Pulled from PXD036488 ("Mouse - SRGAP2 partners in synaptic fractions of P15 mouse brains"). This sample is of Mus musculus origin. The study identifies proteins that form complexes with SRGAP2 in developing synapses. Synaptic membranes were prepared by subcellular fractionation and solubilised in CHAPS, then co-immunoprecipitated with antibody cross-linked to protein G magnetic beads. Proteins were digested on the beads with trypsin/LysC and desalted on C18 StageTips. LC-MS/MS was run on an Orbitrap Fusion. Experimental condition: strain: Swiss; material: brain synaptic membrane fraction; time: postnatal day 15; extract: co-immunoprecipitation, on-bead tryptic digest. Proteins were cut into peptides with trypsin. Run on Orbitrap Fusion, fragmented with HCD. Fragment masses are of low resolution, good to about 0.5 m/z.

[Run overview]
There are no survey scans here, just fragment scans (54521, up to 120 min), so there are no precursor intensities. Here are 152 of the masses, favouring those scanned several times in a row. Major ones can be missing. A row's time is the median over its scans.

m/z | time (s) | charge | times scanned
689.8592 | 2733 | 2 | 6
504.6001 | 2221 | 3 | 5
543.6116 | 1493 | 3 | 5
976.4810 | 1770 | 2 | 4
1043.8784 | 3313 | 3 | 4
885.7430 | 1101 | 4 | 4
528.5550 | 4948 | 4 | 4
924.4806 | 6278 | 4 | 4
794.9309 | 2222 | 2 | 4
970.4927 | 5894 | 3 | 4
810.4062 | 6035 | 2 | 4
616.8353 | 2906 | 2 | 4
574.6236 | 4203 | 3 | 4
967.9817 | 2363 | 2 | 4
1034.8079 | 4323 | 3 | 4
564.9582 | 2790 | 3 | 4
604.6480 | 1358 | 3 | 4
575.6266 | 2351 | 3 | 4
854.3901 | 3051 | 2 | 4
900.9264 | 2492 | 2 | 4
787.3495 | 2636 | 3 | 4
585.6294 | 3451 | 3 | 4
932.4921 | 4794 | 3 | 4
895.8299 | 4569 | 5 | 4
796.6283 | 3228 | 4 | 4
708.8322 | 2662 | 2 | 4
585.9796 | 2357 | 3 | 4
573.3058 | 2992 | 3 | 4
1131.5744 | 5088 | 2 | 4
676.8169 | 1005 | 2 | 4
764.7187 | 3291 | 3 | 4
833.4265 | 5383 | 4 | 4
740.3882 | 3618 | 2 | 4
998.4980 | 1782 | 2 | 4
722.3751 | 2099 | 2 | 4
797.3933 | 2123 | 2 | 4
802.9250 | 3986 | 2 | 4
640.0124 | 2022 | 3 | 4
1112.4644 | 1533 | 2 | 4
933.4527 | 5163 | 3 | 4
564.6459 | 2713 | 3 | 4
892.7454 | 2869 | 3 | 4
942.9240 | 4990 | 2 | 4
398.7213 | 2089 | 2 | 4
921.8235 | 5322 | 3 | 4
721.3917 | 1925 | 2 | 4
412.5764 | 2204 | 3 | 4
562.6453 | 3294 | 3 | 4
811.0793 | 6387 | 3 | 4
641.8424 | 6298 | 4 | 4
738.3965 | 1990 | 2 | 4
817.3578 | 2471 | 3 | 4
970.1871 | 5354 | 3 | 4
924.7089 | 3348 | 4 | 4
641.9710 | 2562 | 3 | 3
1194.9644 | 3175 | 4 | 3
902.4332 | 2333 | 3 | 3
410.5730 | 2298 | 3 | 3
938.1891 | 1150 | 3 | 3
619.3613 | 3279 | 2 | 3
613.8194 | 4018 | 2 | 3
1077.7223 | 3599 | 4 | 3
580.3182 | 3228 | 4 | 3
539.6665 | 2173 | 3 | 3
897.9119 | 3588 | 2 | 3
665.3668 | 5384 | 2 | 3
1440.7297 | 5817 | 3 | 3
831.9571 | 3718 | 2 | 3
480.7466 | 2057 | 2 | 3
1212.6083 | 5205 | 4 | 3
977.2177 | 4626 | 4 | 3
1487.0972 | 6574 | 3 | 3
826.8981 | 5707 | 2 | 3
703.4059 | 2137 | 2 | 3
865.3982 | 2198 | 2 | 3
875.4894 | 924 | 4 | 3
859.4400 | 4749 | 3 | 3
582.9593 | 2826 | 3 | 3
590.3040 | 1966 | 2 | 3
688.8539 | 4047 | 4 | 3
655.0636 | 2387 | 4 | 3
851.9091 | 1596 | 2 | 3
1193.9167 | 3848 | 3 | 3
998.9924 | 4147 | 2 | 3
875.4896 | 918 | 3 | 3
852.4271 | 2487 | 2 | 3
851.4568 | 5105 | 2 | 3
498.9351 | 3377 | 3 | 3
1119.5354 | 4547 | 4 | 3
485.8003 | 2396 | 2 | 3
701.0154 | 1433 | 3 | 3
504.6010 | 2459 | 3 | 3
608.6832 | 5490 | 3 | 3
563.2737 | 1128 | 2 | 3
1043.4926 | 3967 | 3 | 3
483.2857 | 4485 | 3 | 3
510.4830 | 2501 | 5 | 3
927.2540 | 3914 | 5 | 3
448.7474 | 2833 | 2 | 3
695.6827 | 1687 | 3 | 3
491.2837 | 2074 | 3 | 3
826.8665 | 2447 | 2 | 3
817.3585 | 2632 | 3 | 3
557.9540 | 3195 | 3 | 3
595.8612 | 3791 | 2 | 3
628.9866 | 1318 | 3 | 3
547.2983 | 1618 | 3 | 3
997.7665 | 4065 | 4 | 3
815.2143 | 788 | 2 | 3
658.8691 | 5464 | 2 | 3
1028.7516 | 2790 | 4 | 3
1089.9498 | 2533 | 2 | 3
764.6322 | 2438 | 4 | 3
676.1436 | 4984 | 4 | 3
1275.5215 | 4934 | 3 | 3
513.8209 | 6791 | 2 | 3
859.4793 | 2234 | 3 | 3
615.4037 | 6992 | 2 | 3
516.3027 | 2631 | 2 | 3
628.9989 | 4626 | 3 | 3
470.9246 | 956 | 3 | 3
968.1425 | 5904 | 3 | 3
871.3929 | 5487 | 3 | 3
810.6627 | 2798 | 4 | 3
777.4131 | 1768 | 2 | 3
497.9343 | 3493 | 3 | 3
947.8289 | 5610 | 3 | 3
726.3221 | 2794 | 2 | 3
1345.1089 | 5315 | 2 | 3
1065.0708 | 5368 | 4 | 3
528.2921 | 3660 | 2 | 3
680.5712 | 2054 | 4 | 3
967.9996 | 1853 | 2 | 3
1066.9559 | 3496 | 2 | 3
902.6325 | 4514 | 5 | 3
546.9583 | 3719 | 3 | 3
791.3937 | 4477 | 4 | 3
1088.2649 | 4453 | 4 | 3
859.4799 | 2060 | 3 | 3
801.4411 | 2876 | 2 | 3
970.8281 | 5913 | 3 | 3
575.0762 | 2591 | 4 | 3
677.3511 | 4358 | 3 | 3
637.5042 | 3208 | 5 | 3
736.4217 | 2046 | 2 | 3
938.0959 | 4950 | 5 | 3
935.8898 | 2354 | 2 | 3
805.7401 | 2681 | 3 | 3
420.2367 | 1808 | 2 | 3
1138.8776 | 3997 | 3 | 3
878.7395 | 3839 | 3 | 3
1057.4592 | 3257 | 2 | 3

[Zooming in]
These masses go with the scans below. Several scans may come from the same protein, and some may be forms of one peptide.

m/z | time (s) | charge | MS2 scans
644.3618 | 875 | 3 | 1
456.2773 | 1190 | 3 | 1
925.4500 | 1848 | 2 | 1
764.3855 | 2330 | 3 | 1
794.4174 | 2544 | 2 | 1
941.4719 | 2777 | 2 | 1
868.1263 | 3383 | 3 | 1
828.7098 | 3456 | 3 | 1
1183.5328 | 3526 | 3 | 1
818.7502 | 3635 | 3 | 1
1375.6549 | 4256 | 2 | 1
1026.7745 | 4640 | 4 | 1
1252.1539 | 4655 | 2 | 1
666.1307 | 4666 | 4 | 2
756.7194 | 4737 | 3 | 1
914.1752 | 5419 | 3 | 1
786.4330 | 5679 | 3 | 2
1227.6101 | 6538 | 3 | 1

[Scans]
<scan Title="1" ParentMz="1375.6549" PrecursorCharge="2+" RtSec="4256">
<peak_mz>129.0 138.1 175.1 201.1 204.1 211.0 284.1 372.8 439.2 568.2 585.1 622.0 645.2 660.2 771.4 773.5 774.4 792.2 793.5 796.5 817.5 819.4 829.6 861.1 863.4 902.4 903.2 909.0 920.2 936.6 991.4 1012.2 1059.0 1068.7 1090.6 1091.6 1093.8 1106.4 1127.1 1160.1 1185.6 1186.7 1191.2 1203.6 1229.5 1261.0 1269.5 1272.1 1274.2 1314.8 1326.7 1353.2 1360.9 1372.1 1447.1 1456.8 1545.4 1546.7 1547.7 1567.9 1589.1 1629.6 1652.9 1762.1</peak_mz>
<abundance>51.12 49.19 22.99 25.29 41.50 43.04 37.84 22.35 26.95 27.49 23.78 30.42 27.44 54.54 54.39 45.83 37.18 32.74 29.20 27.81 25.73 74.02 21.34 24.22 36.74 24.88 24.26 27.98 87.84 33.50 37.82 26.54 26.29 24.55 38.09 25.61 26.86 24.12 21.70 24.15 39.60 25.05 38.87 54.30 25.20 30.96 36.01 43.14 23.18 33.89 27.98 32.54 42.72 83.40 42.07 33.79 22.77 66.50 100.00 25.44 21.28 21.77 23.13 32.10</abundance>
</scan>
Candidate: GELSDTGIESLTPEETVAGAEEQATSK via the M+1 peak, probability 90%
Source protein: Phosphatase and actin regulator (Phactr2, Q91VK6)
Explained peaks:
ion	m/z
y9	920.2
y15	1546.7
b7	660.2
b12	1203.6
y1-H2O	129.0
b8	773.5
b12-H2O	1185.6
y11	1090.6
y10	991.4
y8	863.4
y7	792.2
y6-H2O	645.2
y11 iso1	1091.6
b12-H2O iso1	1186.7
b9	902.4
b6-H2O	585.1
y16-H2O	1629.6

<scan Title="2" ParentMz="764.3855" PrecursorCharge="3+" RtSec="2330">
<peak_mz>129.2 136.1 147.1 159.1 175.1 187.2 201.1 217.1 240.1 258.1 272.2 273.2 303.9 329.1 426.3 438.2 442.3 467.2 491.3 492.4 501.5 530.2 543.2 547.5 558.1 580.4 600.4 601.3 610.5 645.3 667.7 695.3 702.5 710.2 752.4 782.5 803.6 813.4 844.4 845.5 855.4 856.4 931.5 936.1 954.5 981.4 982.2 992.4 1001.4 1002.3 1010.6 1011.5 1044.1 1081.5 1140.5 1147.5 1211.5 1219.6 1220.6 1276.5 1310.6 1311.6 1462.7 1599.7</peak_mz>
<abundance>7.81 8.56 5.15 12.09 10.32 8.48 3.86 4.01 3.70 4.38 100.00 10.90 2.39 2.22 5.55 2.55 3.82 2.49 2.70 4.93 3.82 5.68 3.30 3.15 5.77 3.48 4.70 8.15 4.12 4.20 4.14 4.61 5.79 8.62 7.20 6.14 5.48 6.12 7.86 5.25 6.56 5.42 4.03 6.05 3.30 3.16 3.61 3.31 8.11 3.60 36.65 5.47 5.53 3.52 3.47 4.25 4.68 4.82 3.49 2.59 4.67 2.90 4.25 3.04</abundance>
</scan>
Candidate: GSIYHSVEGPLAVHGEGITDPR, probability 99%
Source protein: Bridge-like lipid transfer protein family member 1 (Bltp1, A2AAE1)
Explained peaks:
ion	m/z
y2	272.2
b20²⁺	1010.6
y1	175.1
y14²⁺	710.2
Y immonium	136.1
y5	601.3
b20-H2O²⁺	1001.4
y8	844.4
b8-H2O	855.4
y18²⁺	936.1
y8 iso1	845.5
b12	1211.5
b13	1310.6
b3	258.1
b6	645.3
b3-H2O	240.1
b11	1140.5
y9	981.4
b13 iso1	1311.6
y9²⁺	491.3

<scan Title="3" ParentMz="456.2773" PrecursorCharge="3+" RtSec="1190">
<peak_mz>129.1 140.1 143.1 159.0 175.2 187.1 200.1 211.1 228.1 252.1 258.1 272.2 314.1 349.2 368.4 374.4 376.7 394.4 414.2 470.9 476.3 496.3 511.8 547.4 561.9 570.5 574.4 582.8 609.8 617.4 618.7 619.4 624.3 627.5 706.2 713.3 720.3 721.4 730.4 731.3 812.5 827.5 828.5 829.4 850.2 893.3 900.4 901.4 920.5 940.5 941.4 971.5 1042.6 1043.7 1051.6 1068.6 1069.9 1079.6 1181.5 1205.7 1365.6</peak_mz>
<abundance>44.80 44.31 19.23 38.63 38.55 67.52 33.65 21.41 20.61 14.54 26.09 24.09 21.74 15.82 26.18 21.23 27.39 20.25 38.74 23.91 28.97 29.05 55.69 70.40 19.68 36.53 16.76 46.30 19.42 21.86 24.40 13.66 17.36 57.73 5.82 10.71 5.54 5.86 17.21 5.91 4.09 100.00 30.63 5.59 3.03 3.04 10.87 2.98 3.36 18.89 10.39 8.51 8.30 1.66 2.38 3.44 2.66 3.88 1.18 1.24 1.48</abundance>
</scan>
Candidate: INAQLPLKDKAR, probability 99%
Source protein: Dephospho-CoA kinase domain-containing protein (Dcakd, Q8BHC4)
Explained peaks:
ion	m/z
y7	827.5
y11²⁺	627.5
y7²⁺	414.2
y1	175.2
y10²⁺	570.5
a2	200.1
y7 iso1	828.5
y11-H2O²⁺ or y11-NH3²⁺	618.7
y8²⁺	470.9
y5	617.4
b2-NH3	211.1
y3	374.4
b2	228.1
y8	940.5
y6	730.4
b6-H2O	619.4
y8 iso1	941.4
y6 iso1	731.3
y9	1068.6
y9-NH3	1051.6

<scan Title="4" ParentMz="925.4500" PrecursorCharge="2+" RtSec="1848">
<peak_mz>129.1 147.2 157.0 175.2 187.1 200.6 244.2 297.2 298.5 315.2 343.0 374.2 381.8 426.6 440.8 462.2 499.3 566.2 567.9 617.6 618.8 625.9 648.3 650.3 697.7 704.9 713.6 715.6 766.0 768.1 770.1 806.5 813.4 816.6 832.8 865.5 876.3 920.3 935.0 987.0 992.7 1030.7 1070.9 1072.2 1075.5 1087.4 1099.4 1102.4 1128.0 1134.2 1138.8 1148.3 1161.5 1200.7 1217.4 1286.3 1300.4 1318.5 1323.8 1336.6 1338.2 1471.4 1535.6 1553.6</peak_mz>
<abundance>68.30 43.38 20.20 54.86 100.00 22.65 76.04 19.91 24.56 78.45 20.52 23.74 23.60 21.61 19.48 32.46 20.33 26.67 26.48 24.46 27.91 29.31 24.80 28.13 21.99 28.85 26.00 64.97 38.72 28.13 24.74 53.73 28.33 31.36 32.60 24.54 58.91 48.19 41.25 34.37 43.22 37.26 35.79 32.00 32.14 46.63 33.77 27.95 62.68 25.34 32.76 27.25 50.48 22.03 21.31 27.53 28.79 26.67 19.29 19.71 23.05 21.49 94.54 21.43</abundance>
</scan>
Candidate: MAETVSARQPEGMFPAK, probability 99%
Source protein: G protein-regulated inducer of neurite outgrowth 1 (Gprin1, Q3UNH4)
Explained peaks:
ion	m/z
b14	1535.6
y3	315.2
y1-H2O	129.1
y8	876.3
a2	175.2
y1	147.2
y4	462.2
y6	650.3
y12	1318.5
y3-H2O	297.2

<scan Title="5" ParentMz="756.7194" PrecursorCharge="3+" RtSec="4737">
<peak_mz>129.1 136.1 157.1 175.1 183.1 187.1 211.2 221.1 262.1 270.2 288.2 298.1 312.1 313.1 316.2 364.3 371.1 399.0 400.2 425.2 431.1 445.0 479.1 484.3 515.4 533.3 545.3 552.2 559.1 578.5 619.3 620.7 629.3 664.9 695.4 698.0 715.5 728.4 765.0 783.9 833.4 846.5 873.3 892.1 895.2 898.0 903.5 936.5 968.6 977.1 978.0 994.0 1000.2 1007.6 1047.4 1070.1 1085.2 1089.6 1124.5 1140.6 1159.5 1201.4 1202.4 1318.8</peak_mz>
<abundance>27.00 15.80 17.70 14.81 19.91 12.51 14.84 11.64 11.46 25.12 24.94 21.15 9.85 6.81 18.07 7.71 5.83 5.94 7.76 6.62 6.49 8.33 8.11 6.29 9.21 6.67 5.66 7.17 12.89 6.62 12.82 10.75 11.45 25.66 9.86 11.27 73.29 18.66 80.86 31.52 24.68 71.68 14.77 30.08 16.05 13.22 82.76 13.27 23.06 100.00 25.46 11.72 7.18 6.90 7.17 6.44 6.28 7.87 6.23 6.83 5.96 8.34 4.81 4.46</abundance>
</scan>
Candidate: EWFNYVTATRNEELNLLR, probability 99%
Source protein: Bridge-like lipid transfer protein family member 1 (Bltp1, A2AAE1)
Explained peaks:
ion	m/z
y16²⁺	977.1
y15²⁺	903.5
y13²⁺	765.0
y12²⁺	715.5
y14²⁺	846.5
y11²⁺	664.9
y2-H2O	270.2
y2	288.2
b2-H2O	298.1
b2	316.2
y1-H2O	157.1
Y immonium	136.1
y1	175.1
y10²⁺	629.3
y4	515.4
b17²⁺	1047.4
y17²⁺	1070.1

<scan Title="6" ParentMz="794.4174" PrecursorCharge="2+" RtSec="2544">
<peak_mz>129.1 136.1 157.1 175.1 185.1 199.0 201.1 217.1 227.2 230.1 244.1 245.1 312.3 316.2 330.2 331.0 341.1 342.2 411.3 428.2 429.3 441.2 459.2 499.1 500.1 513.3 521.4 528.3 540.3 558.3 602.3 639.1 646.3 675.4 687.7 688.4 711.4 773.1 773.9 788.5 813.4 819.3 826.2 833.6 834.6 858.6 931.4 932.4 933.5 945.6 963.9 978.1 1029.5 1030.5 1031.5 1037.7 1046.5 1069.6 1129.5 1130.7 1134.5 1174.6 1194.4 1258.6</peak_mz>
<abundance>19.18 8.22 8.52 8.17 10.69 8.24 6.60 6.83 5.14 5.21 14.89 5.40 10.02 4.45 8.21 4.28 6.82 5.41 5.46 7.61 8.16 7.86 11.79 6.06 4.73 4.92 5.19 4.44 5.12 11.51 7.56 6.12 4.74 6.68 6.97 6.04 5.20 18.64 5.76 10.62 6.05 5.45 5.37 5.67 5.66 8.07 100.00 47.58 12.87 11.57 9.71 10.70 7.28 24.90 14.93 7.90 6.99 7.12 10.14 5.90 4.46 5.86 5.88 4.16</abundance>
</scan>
Candidate: ESLEVVPSTSPTSVR, probability 99%
Source protein: Ankyrin repeat domain-containing protein 34C (Ankrd34c, Q8BLB8)
Explained peaks:
ion	m/z
y9	931.4
y9 iso1	932.4
y10	1030.5
y10 iso1	1031.5
b4	459.2
b5	558.3
y11	1129.5
b3-H2O	312.3
y1-H2O	157.1
b2-H2O	199.0
b3	330.2
y1	175.1
b4-H2O	441.2
b10	1029.5
b2	217.1
a8	813.4
y11 iso1	1130.7
b5-H2O	540.3
y6	646.3
y12	1258.6

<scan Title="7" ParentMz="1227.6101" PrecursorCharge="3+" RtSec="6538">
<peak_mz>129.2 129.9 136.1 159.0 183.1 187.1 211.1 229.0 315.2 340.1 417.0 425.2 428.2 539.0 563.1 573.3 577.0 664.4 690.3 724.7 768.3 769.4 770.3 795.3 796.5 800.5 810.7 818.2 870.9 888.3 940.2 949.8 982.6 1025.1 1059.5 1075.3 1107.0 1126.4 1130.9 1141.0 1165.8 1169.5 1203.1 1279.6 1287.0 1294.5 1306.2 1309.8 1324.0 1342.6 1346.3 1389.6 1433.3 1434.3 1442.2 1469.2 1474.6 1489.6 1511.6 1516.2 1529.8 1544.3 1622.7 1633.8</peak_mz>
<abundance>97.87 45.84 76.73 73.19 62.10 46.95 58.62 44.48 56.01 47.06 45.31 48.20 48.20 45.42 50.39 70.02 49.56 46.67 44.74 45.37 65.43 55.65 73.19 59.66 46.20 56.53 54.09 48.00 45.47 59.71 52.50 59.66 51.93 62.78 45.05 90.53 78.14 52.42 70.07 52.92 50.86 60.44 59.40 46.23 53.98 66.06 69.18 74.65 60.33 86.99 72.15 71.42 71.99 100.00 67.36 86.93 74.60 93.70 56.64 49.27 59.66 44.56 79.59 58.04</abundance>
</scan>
Candidate: none found

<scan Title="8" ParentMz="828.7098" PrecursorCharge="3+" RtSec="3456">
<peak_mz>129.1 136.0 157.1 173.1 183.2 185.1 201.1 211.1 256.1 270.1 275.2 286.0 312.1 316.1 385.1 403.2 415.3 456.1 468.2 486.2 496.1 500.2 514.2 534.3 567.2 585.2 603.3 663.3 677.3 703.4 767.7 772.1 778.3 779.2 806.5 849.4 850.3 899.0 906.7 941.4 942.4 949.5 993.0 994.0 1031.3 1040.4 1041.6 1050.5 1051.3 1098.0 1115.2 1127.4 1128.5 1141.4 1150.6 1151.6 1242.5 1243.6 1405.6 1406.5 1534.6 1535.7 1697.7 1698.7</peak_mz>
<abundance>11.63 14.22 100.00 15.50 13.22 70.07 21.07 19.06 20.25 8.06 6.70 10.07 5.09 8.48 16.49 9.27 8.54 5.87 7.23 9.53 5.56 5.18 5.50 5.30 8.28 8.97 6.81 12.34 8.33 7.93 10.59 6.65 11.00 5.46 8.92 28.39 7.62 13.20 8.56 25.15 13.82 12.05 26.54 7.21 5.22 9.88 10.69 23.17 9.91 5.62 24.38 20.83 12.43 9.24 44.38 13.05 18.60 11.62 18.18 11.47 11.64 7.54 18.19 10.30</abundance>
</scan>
Candidate: ALAEDSTVYEYDSVYDEMQKK, probability 99%
Source protein: Nuclear speckle splicing regulatory protein 1 (Nsrp1, Q5NCR9)
Explained peaks:
ion	m/z
a2	157.1
b2	185.1
y19²⁺	1150.6
y13²⁺	849.4
y16²⁺	993.0
y7	941.4
y18²⁺	1115.2
y17²⁺	1050.5
y9	1127.4
b3	256.1
y10 or b11	1242.5
y13	1697.7
y11	1405.6
b4	385.1
Y immonium	136.0
y7 iso1	942.4
y14²⁺	899.0
y9 iso1	1128.5
y5	663.3
y15²⁺	949.5
y12	1534.6
y1-H2O	129.1
y11 iso1	1406.5
y6	778.3
b18²⁺ or y17-H2O²⁺	1041.6
y12²⁺ or y19³⁺	767.7
y13 iso1	1698.7
y8	1040.4
y3	403.2
y19-H2O²⁺	1141.4
y11²⁺	703.4
y12 iso1	1535.7
y2	275.2
b14²⁺	772.1
y6 iso1	779.2
y4	534.3
b5	500.2

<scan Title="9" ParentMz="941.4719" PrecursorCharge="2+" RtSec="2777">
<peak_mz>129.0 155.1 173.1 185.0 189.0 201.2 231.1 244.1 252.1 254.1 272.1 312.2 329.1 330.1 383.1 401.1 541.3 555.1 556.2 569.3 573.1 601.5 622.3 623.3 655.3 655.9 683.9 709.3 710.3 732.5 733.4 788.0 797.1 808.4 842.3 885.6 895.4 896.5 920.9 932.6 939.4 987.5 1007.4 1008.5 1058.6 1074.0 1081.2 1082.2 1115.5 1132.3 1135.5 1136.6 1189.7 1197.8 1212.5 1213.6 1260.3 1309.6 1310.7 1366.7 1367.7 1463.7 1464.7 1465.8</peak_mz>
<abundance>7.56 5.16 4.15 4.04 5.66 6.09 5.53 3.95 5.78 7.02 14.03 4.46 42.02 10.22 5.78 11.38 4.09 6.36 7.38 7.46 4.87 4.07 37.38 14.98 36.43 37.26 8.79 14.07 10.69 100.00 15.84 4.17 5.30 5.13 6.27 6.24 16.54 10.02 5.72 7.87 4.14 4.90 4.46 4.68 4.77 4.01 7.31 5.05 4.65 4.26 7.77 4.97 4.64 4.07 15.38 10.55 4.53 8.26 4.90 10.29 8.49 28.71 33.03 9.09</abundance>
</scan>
Candidate: STTEPGPPGYSVSPPVPGR, probability 99%
Source protein: Hepatic and glial cell adhesion molecule (Hepacam, Q640R3)
Explained peaks:
ion	m/z
y15²⁺	732.5
y3	329.1
y6	622.3
y13²⁺	655.3
y15	1463.7
y9	895.4
y12	1212.5
y6 iso1	623.3
y7	709.3
b3-H2O	272.1
b4-H2O	401.1
y12 iso1	1213.6
y14	1366.7
y9 iso1	896.5
y14²⁺	683.9
y14 iso1	1367.7
y13	1309.6
b6-H2O	555.1
b2	189.0
y16²⁺	797.1
y8	808.4
b10	987.5
y13 iso1	1310.7
b6	573.1
y10	1058.6
y11	1115.5
y3-NH3	312.2

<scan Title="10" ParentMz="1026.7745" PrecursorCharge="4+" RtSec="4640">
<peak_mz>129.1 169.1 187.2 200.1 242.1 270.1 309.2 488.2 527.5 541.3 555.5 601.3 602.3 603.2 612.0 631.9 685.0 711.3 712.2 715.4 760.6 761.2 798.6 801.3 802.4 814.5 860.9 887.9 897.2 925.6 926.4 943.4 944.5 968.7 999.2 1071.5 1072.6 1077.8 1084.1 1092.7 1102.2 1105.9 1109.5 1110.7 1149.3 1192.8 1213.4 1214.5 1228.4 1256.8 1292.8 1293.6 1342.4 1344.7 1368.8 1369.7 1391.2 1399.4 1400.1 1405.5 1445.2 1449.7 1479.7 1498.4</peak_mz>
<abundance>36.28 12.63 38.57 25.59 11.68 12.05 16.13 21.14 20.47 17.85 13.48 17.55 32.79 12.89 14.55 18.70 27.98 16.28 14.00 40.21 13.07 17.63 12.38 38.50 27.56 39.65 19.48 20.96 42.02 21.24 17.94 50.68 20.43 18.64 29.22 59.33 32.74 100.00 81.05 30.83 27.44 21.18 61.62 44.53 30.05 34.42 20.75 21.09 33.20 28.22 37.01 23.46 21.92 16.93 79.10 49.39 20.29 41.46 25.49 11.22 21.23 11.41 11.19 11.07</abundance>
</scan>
Candidate: AKPVFEEPPNPTNVEASLQQMKANDPSLQEVNLNNIK, probability 99%
Source protein: Tropomodulin-2 (Tmod2, Q9JKK7)
Explained peaks:
ion	m/z
y12 or b25²⁺	1368.8
b10	1109.5
y9	1071.5
y8	943.4
b10 iso1	1110.7
y25²⁺	1399.4
y6	715.4
y7	814.5
b7	801.3
y23²⁺	1292.8
y1-H2O	129.1
y21²⁺	1192.8
y22²⁺	1228.4
y9 iso1	1072.6
y19²⁺	1092.7
y20²⁺	1149.3
y27³⁺	999.2
y12²⁺	685.0
y30³⁺	1102.2
b2	200.1
y24²⁺	1342.4
y8-H2O	925.6
y4	488.2
y8 iso1	944.5
b16²⁺	860.9
b14²⁺	761.2
y5	601.3
b13²⁺	711.3
b10²⁺	555.5
y2-H2O	242.1
y26²⁺	1449.7
y27²⁺	1498.4

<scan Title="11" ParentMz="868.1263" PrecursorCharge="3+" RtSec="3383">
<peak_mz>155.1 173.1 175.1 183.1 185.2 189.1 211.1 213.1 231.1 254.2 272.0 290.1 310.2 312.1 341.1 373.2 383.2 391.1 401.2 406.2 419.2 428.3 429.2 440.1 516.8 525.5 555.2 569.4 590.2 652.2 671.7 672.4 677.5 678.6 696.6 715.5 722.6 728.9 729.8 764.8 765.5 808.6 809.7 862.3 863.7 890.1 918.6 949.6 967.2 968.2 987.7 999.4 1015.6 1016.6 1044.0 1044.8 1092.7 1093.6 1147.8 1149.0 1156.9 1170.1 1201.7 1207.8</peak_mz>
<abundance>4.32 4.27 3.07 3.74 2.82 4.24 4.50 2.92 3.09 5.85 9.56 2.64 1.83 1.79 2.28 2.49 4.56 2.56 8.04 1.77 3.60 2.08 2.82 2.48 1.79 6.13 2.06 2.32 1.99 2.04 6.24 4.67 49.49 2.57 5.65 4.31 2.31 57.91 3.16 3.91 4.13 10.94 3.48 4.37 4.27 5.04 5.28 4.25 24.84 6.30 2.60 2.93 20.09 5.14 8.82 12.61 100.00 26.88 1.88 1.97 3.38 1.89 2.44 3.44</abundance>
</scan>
Candidate: STTEPGPPGYSVSPPVPGRSPGLPIR, probability 99%
Source protein: Hepatic and glial cell adhesion molecule (Hepacam, Q640R3)
Explained peaks:
ion	m/z
y22²⁺	1092.7
y22³⁺	728.9
y20³⁺	677.5
y19²⁺ or b20-H2O²⁺	967.2
y20²⁺ or b21-H2O²⁺	1015.6
y16²⁺	808.6
b3-H2O	272.0
y21²⁺ or b22-H2O²⁺	1044.0
b4-H2O	401.2
y18²⁺	918.6
y17²⁺	890.1
y14²⁺	715.5
b2	189.1
b4	419.2
y24²⁺	1207.8
y1	175.1
b3	290.1

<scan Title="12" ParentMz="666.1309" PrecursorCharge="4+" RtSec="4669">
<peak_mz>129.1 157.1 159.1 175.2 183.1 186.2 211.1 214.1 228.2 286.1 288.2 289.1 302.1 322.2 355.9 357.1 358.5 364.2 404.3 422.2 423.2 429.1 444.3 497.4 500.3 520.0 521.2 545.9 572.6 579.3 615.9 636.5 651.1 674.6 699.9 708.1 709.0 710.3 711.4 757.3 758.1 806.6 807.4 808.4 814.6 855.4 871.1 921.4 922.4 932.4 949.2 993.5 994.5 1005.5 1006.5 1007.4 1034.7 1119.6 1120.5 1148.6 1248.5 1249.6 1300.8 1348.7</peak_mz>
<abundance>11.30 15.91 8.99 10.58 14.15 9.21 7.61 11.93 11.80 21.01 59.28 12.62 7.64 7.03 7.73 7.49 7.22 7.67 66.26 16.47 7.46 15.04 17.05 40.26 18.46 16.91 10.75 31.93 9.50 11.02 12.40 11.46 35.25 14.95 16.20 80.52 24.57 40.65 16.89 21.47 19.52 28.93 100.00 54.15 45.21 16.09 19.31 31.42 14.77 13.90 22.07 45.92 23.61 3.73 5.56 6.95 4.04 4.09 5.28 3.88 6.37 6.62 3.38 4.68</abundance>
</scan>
Candidate: IAHTRPGFLPPLNVNLNPPIPDIR, probability 99%
Source protein: Ankyrin repeat domain-containing protein 34C (Ankrd34c, Q8BLB8)
Explained peaks:
ion	m/z
y7	807.4
b13²⁺	708.1
y7²⁺	404.3
y2	288.2
y7 iso1	808.4
b9 or y18²⁺	993.5
b15²⁺	814.6
y6	710.3
b9²⁺	497.4
b12²⁺	651.1
b10²⁺	545.9
y8	921.4
b14²⁺	757.3
b16²⁺	871.1
y4	500.3
y6 iso1	711.4
a2	157.1
y8 iso1	922.4
b5	579.3
y1	175.2
y6²⁺	355.9
b4	423.2
b3	322.2
y20²⁺	1120.5
y9	1034.7
y10	1148.6
b12	1300.8

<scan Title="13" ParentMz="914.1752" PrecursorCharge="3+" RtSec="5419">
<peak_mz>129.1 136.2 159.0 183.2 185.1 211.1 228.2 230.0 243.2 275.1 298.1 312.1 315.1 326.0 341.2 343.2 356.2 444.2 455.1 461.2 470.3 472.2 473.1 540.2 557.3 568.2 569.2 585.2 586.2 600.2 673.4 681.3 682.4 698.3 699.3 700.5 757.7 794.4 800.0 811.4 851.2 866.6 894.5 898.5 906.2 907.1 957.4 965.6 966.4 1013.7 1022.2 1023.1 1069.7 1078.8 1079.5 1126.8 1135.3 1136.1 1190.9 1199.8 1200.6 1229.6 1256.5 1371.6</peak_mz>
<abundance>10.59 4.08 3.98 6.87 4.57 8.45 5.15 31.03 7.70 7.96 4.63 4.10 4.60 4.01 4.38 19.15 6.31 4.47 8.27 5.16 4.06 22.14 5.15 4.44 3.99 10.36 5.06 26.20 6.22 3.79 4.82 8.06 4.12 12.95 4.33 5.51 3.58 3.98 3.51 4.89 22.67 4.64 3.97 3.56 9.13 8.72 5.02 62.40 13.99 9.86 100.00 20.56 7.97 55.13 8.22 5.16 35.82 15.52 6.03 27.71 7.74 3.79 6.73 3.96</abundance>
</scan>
Candidate: DNLELILTQSVDEIGVRGDLVSVKK, probability 99%
Source protein: Large ribosomal subunit protein bL9m (Mrpl9, Q99N94)
Explained peaks:
ion	m/z
y19²⁺	1022.2
y18²⁺	965.6
y20²⁺	1078.8
y21²⁺	1135.3
b2	230.0
y22²⁺	1199.8
b5	585.2
y16²⁺	851.2
b4	472.2
b3	343.2
b6	698.3
y1-H2O	129.1
b5-NH3	568.2
y17-H2O²⁺	906.2
b4-NH3	455.1
b6-NH3	681.3
y20-H2O²⁺	1069.7
y2	275.1
y23²⁺	1256.5
y3-H2O	356.2
b5 iso1	586.2
y13²⁺	700.5
y4	461.2
b4 iso1	473.1
b5-NH3 iso1	569.2
b7	811.4
y6	673.4
a3	315.1
b6 iso1	699.3
b6-NH3 iso1	682.4
b3-NH3	326.0
a5	557.3
b7-NH3	794.4
b8-H2O	894.5

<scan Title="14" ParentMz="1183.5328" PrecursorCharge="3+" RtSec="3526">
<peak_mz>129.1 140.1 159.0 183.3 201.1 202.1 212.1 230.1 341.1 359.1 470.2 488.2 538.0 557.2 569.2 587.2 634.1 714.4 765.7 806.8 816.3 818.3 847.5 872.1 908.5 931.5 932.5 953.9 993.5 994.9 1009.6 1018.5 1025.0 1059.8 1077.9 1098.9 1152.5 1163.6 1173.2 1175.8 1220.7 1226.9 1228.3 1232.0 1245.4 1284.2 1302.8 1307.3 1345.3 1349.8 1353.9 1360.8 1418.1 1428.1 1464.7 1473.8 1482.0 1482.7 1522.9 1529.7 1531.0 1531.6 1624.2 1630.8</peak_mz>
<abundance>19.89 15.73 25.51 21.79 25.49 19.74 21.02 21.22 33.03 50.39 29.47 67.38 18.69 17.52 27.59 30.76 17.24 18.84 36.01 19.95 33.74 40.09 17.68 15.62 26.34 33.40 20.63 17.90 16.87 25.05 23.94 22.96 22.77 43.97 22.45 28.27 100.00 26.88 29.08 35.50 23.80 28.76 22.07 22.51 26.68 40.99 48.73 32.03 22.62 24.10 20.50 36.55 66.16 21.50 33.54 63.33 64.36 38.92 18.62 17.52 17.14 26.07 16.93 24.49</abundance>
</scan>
Candidate: TGAEEVQDDNWGETTTAITGTSEHSISQEDIAR, probability 99%
Source protein: Vang-like protein 1 (Vangl1, Q80Z96)
Explained peaks:
ion	m/z
y22²⁺	1152.5
b5	488.2
y26²⁺	1418.1
y27²⁺	1482.0
b28²⁺	1473.8
y3 or b4	359.1
y24²⁺	1302.8
y20²⁺	1059.8
y7	818.3
y14²⁺	765.7
b28-H2O²⁺	1464.7
y8	931.5
y3-H2O or b4-H2O	341.1
b6	587.2
b5-H2O	470.2
b6-H2O	569.2
b11	1245.4
y28²⁺	1531.6
y15	1630.8
y9	1018.5
b11-NH3	1228.3
b3	230.1
b3-H2O	212.1
y8 iso1	932.5
y6-NH3	714.4
y14	1529.7

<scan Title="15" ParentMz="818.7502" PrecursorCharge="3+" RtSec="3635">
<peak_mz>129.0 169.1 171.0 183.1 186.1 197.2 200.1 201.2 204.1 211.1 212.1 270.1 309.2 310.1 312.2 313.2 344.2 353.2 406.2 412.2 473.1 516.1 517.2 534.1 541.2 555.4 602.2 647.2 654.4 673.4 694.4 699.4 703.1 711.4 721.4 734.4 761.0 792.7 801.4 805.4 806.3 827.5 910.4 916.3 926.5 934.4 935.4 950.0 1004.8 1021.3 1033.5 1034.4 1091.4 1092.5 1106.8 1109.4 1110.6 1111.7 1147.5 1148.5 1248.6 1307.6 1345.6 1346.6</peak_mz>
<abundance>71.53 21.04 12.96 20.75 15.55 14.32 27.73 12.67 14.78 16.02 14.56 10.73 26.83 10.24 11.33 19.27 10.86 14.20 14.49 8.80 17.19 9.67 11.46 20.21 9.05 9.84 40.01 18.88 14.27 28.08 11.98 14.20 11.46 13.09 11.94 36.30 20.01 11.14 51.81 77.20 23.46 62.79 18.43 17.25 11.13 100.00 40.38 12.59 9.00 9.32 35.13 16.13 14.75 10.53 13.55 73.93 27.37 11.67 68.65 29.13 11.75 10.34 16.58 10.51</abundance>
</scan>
Against scan 10, this peptide measures about 1649.84 Da lighter. The peaks in common include that scan's b2, b7, b10, b10²⁺, b13²⁺ and b14²⁺. Moved by the same mass, divided by the ion's charge: that scan's y27²⁺ to 673.4 (y12²⁺ here).
Candidate: AKPVFEEPPNPTNVEASLQQMK, probability 99%
Source protein: Tropomodulin-2 (Tmod2, Q9JKK7)
Explained peaks:
ion	m/z
y8	934.4
y7	805.4
b10	1109.4
y1-H2O	129.0
y10	1147.5
y15²⁺	827.5
b7	801.4
y8 iso1	935.4
y6	734.4
y9	1033.5
y10 iso1	1148.5
y12²⁺	673.4
b2	200.1
b10 iso1	1110.6
y7 iso1	806.3
b2-NH3	183.1
y4	534.1
b14²⁺	761.0
y5	647.2
y12	1345.6
y9 iso1	1034.4
b10-H2O	1091.4
y3	406.2
b12²⁺ or b6-H2O	654.4
b13²⁺	711.4
y13-H2O²⁺	721.4
y11	1248.6
y4-NH3 or y9²⁺	517.2
y12 iso1	1346.6
b12	1307.6
b10²⁺	555.4

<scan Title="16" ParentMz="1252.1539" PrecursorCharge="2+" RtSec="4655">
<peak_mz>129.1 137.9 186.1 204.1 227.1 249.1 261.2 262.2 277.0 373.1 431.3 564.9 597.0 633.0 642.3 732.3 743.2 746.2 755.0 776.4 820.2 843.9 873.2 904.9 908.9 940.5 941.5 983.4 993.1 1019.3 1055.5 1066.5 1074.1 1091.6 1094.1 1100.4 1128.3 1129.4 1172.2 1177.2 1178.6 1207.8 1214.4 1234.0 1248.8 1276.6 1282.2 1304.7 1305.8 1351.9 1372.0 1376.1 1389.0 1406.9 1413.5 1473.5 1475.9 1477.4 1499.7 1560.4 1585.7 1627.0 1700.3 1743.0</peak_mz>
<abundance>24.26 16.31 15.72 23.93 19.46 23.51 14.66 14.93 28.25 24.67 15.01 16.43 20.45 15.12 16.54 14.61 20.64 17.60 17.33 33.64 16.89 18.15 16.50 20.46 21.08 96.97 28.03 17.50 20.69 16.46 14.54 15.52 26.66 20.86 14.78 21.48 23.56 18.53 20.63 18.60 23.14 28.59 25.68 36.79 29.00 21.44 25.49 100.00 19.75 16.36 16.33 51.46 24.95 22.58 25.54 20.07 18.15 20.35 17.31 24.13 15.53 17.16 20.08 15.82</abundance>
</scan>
Candidate: SVATGPM[+15.9949]TPQAAAPPAVPPVFPEVR, probability 90%
Source protein: G protein-regulated inducer of neurite outgrowth 1 (Gprin1, Q3UNH4)
Explained peaks:
ion	m/z
y12	1304.7
y8	940.5
y13	1376.1
y11	1207.8
y8 iso1	941.5
b12	1128.3
b8-H2O	743.2
y12 iso1	1305.8
b12 iso1	1129.4
y6	746.2
y15-H2O	1499.7
b7-H2O	642.3
y17	1743.0

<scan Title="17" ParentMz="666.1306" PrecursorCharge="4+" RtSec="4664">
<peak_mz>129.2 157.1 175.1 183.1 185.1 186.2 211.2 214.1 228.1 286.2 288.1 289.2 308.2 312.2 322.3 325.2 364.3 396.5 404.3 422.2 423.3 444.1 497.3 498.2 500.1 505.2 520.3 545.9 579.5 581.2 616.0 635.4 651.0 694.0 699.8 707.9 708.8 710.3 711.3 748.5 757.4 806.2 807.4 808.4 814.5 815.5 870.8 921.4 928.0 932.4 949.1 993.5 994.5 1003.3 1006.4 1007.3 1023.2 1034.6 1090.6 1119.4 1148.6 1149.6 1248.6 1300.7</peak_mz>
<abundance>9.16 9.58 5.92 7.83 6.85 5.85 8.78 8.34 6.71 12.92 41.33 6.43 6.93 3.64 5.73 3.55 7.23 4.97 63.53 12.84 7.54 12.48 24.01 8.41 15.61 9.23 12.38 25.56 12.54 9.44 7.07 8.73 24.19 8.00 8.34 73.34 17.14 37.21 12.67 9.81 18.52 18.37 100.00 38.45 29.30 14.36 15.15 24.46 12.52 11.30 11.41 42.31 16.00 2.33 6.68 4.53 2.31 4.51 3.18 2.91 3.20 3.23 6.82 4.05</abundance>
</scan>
Same precursor as scan 12 and at about the same time. Shared peaks include that scan's y2, y4, y6, y7, y7²⁺, y8, y9 and y10.
Candidate: IAHTRPGFLPPLNVNLNPPIPDIR, probability 99%
Source protein: Ankyrin repeat domain-containing protein 34C (Ankrd34c, Q8BLB8)
Explained peaks:
ion	m/z
y7	807.4
b13²⁺	707.9
y7²⁺	404.3
b9 or y18²⁺	993.5
y2	288.1
y7 iso1	808.4
y6	710.3
b15²⁺	814.5
b10²⁺	545.9
y8	921.4
b12²⁺	651.0
b9²⁺	497.3
b14²⁺	757.4
y4	500.1
b16²⁺	870.8
y6 iso1	711.3
b17²⁺	928.0
b14-H2O²⁺	748.5
a2 or y1-H2O	157.1
b16³⁺	581.2
b14³⁺	505.2
b2	185.1
y1	175.1
b3	322.3
y9	1034.6
b12	1300.7
y10	1148.6
b10	1090.6

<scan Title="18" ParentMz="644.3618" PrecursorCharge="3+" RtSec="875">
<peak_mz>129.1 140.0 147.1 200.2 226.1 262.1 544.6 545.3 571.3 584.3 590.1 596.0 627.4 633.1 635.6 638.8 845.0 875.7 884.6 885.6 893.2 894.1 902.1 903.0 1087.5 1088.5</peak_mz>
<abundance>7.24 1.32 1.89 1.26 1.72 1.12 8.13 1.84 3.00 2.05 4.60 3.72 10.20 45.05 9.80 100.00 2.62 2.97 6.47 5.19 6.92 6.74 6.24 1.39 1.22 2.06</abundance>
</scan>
Candidate: TFPTTLPTTEVATLIPTK, probability 40% / GVNLKDYLNVTAVHLFK, probability 10%
Source protein: Mucin 16 (Muc16, A0A140LJ72), if the peptide is right
Explained peaks, assuming the first:
ion	m/z
y12²⁺	635.6
y1-H2O	129.1
b17²⁺	893.2
y5	571.3
y1	147.1

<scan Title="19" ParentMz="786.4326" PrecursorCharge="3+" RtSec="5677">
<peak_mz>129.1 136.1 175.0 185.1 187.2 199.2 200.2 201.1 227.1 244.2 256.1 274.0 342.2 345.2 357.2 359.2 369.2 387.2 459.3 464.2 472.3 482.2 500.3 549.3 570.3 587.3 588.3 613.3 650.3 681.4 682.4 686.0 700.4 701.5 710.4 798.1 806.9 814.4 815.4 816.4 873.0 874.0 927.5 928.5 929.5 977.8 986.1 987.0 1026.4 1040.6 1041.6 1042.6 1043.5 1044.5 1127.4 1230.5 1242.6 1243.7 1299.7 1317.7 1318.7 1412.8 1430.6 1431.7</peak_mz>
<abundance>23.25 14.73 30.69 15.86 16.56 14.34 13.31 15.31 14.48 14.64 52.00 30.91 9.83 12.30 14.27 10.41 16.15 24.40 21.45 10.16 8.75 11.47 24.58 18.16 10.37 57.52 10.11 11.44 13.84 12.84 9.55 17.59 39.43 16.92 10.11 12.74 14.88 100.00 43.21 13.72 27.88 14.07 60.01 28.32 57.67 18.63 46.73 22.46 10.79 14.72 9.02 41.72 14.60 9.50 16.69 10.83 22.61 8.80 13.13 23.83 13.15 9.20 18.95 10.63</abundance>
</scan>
Candidate: SSVLLLDQMKDSLINLQNGIR, probability 99%
Source protein: Protein Aster-B (Gramd1b, Q80TI0)
Explained peaks:
ion	m/z
y7	814.4
y8	927.5
y16²⁺	929.5
y5	587.3
b3-H2O	256.1
y17²⁺	986.1
y18²⁺	1042.6
y6	700.4
b3	274.0
b2 or y1	175.0
y8 iso1	928.5
y15²⁺	873.0
b5	500.3
b4	387.2
b12	1317.7
y11	1242.6
y4	459.3
b13	1430.6
b10-H2O²⁺	549.3
y12²⁺	686.0
y6 iso1	701.5
b4-H2O	369.2
y9	1040.6
b12-H2O²⁺	650.3
b12 iso1	1318.7
y3	345.2
b5-H2O	482.2
b6	613.3
b11	1230.5
b13 iso1	1431.7
a4	359.2
y5-NH3	570.3
y8²⁺	464.2
y5 iso1	588.3
b7-H2O	710.4
y9 iso1	1041.6
y11 iso1	1243.7
a5	472.3

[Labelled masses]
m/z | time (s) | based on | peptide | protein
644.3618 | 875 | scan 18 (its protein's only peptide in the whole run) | TFPTTLPTTEVATLIPTK (only a guess) | Muc16, if the peptide is right (rests on one peptide)
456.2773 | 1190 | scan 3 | INAQLPLKDKAR | Dcakd
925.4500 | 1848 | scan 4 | MAETVSARQPEGMFPAK | Gprin1
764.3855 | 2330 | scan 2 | GSIYHSVEGPLAVHGEGITDPR | Bltp1
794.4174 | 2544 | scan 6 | ESLEVVPSTSPTSVR | Ankrd34c
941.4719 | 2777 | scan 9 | STTEPGPPGYSVSPPVPGR | Hepacam
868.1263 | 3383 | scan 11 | STTEPGPPGYSVSPPVPGRSPGLPIR | Hepacam
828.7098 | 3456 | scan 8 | ALAEDSTVYEYDSVYDEMQKK | Nsrp1
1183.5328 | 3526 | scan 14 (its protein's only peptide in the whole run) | TGAEEVQDDNWGETTTAITGTSEHSISQEDIAR | Vangl1 (rests on one peptide)
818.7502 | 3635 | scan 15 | AKPVFEEPPNPTNVEASLQQMK | Tmod2
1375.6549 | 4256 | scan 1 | GELSDTGIESLTPEETVAGAEEQATSK via the M+1 peak | Phactr2
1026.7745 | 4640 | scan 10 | AKPVFEEPPNPTNVEASLQQMKANDPSLQEVNLNNIK | Tmod2
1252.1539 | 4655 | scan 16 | SVATGPM[+15.9949]TPQAAAPPAVPPVFPEVR | Gprin1
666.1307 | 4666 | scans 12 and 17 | IAHTRPGFLPPLNVNLNPPIPDIR | Ankrd34c
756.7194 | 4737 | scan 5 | EWFNYVTATRNEELNLLR | Bltp1
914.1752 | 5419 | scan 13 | DNLELILTQSVDEIGVRGDLVSVKK | Mrpl9
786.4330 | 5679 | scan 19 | SSVLLLDQMKDSLINLQNGIR | Gramd1b
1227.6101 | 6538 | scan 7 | unlabelled | -

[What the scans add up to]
- Scans 2 and 5: 2 peptides of Bridge-like lipid transfer protein family member 1 (Bltp1, A2AAE1). These scans cover residues 1431-1452 and 4757-4774 of its 5005 residues.
- Scans 4 and 16: 2 peptides of G protein-regulated inducer of neurite outgrowth 1 (Gprin1, Q3UNH4). These scans cover residues 326-342 and 788-812 of its 932 residues.
- Scans 6, 12 and 17: 2 peptides of Ankyrin repeat domain-containing protein 34C (Ankrd34c, Q8BLB8). These scans cover residues 420-434 and 454-477 of its 534 residues.
- Scans 9 and 11: 2 peptides of Hepatic and glial cell adhesion molecule (Hepacam, Q640R3). These scans cover residues 333-358 of its 418 residues.
- Scans 10 and 15: 2 peptides of Tropomodulin-2 (Tmod2, Q9JKK7). These scans cover residues 172-208 of its 351 residues.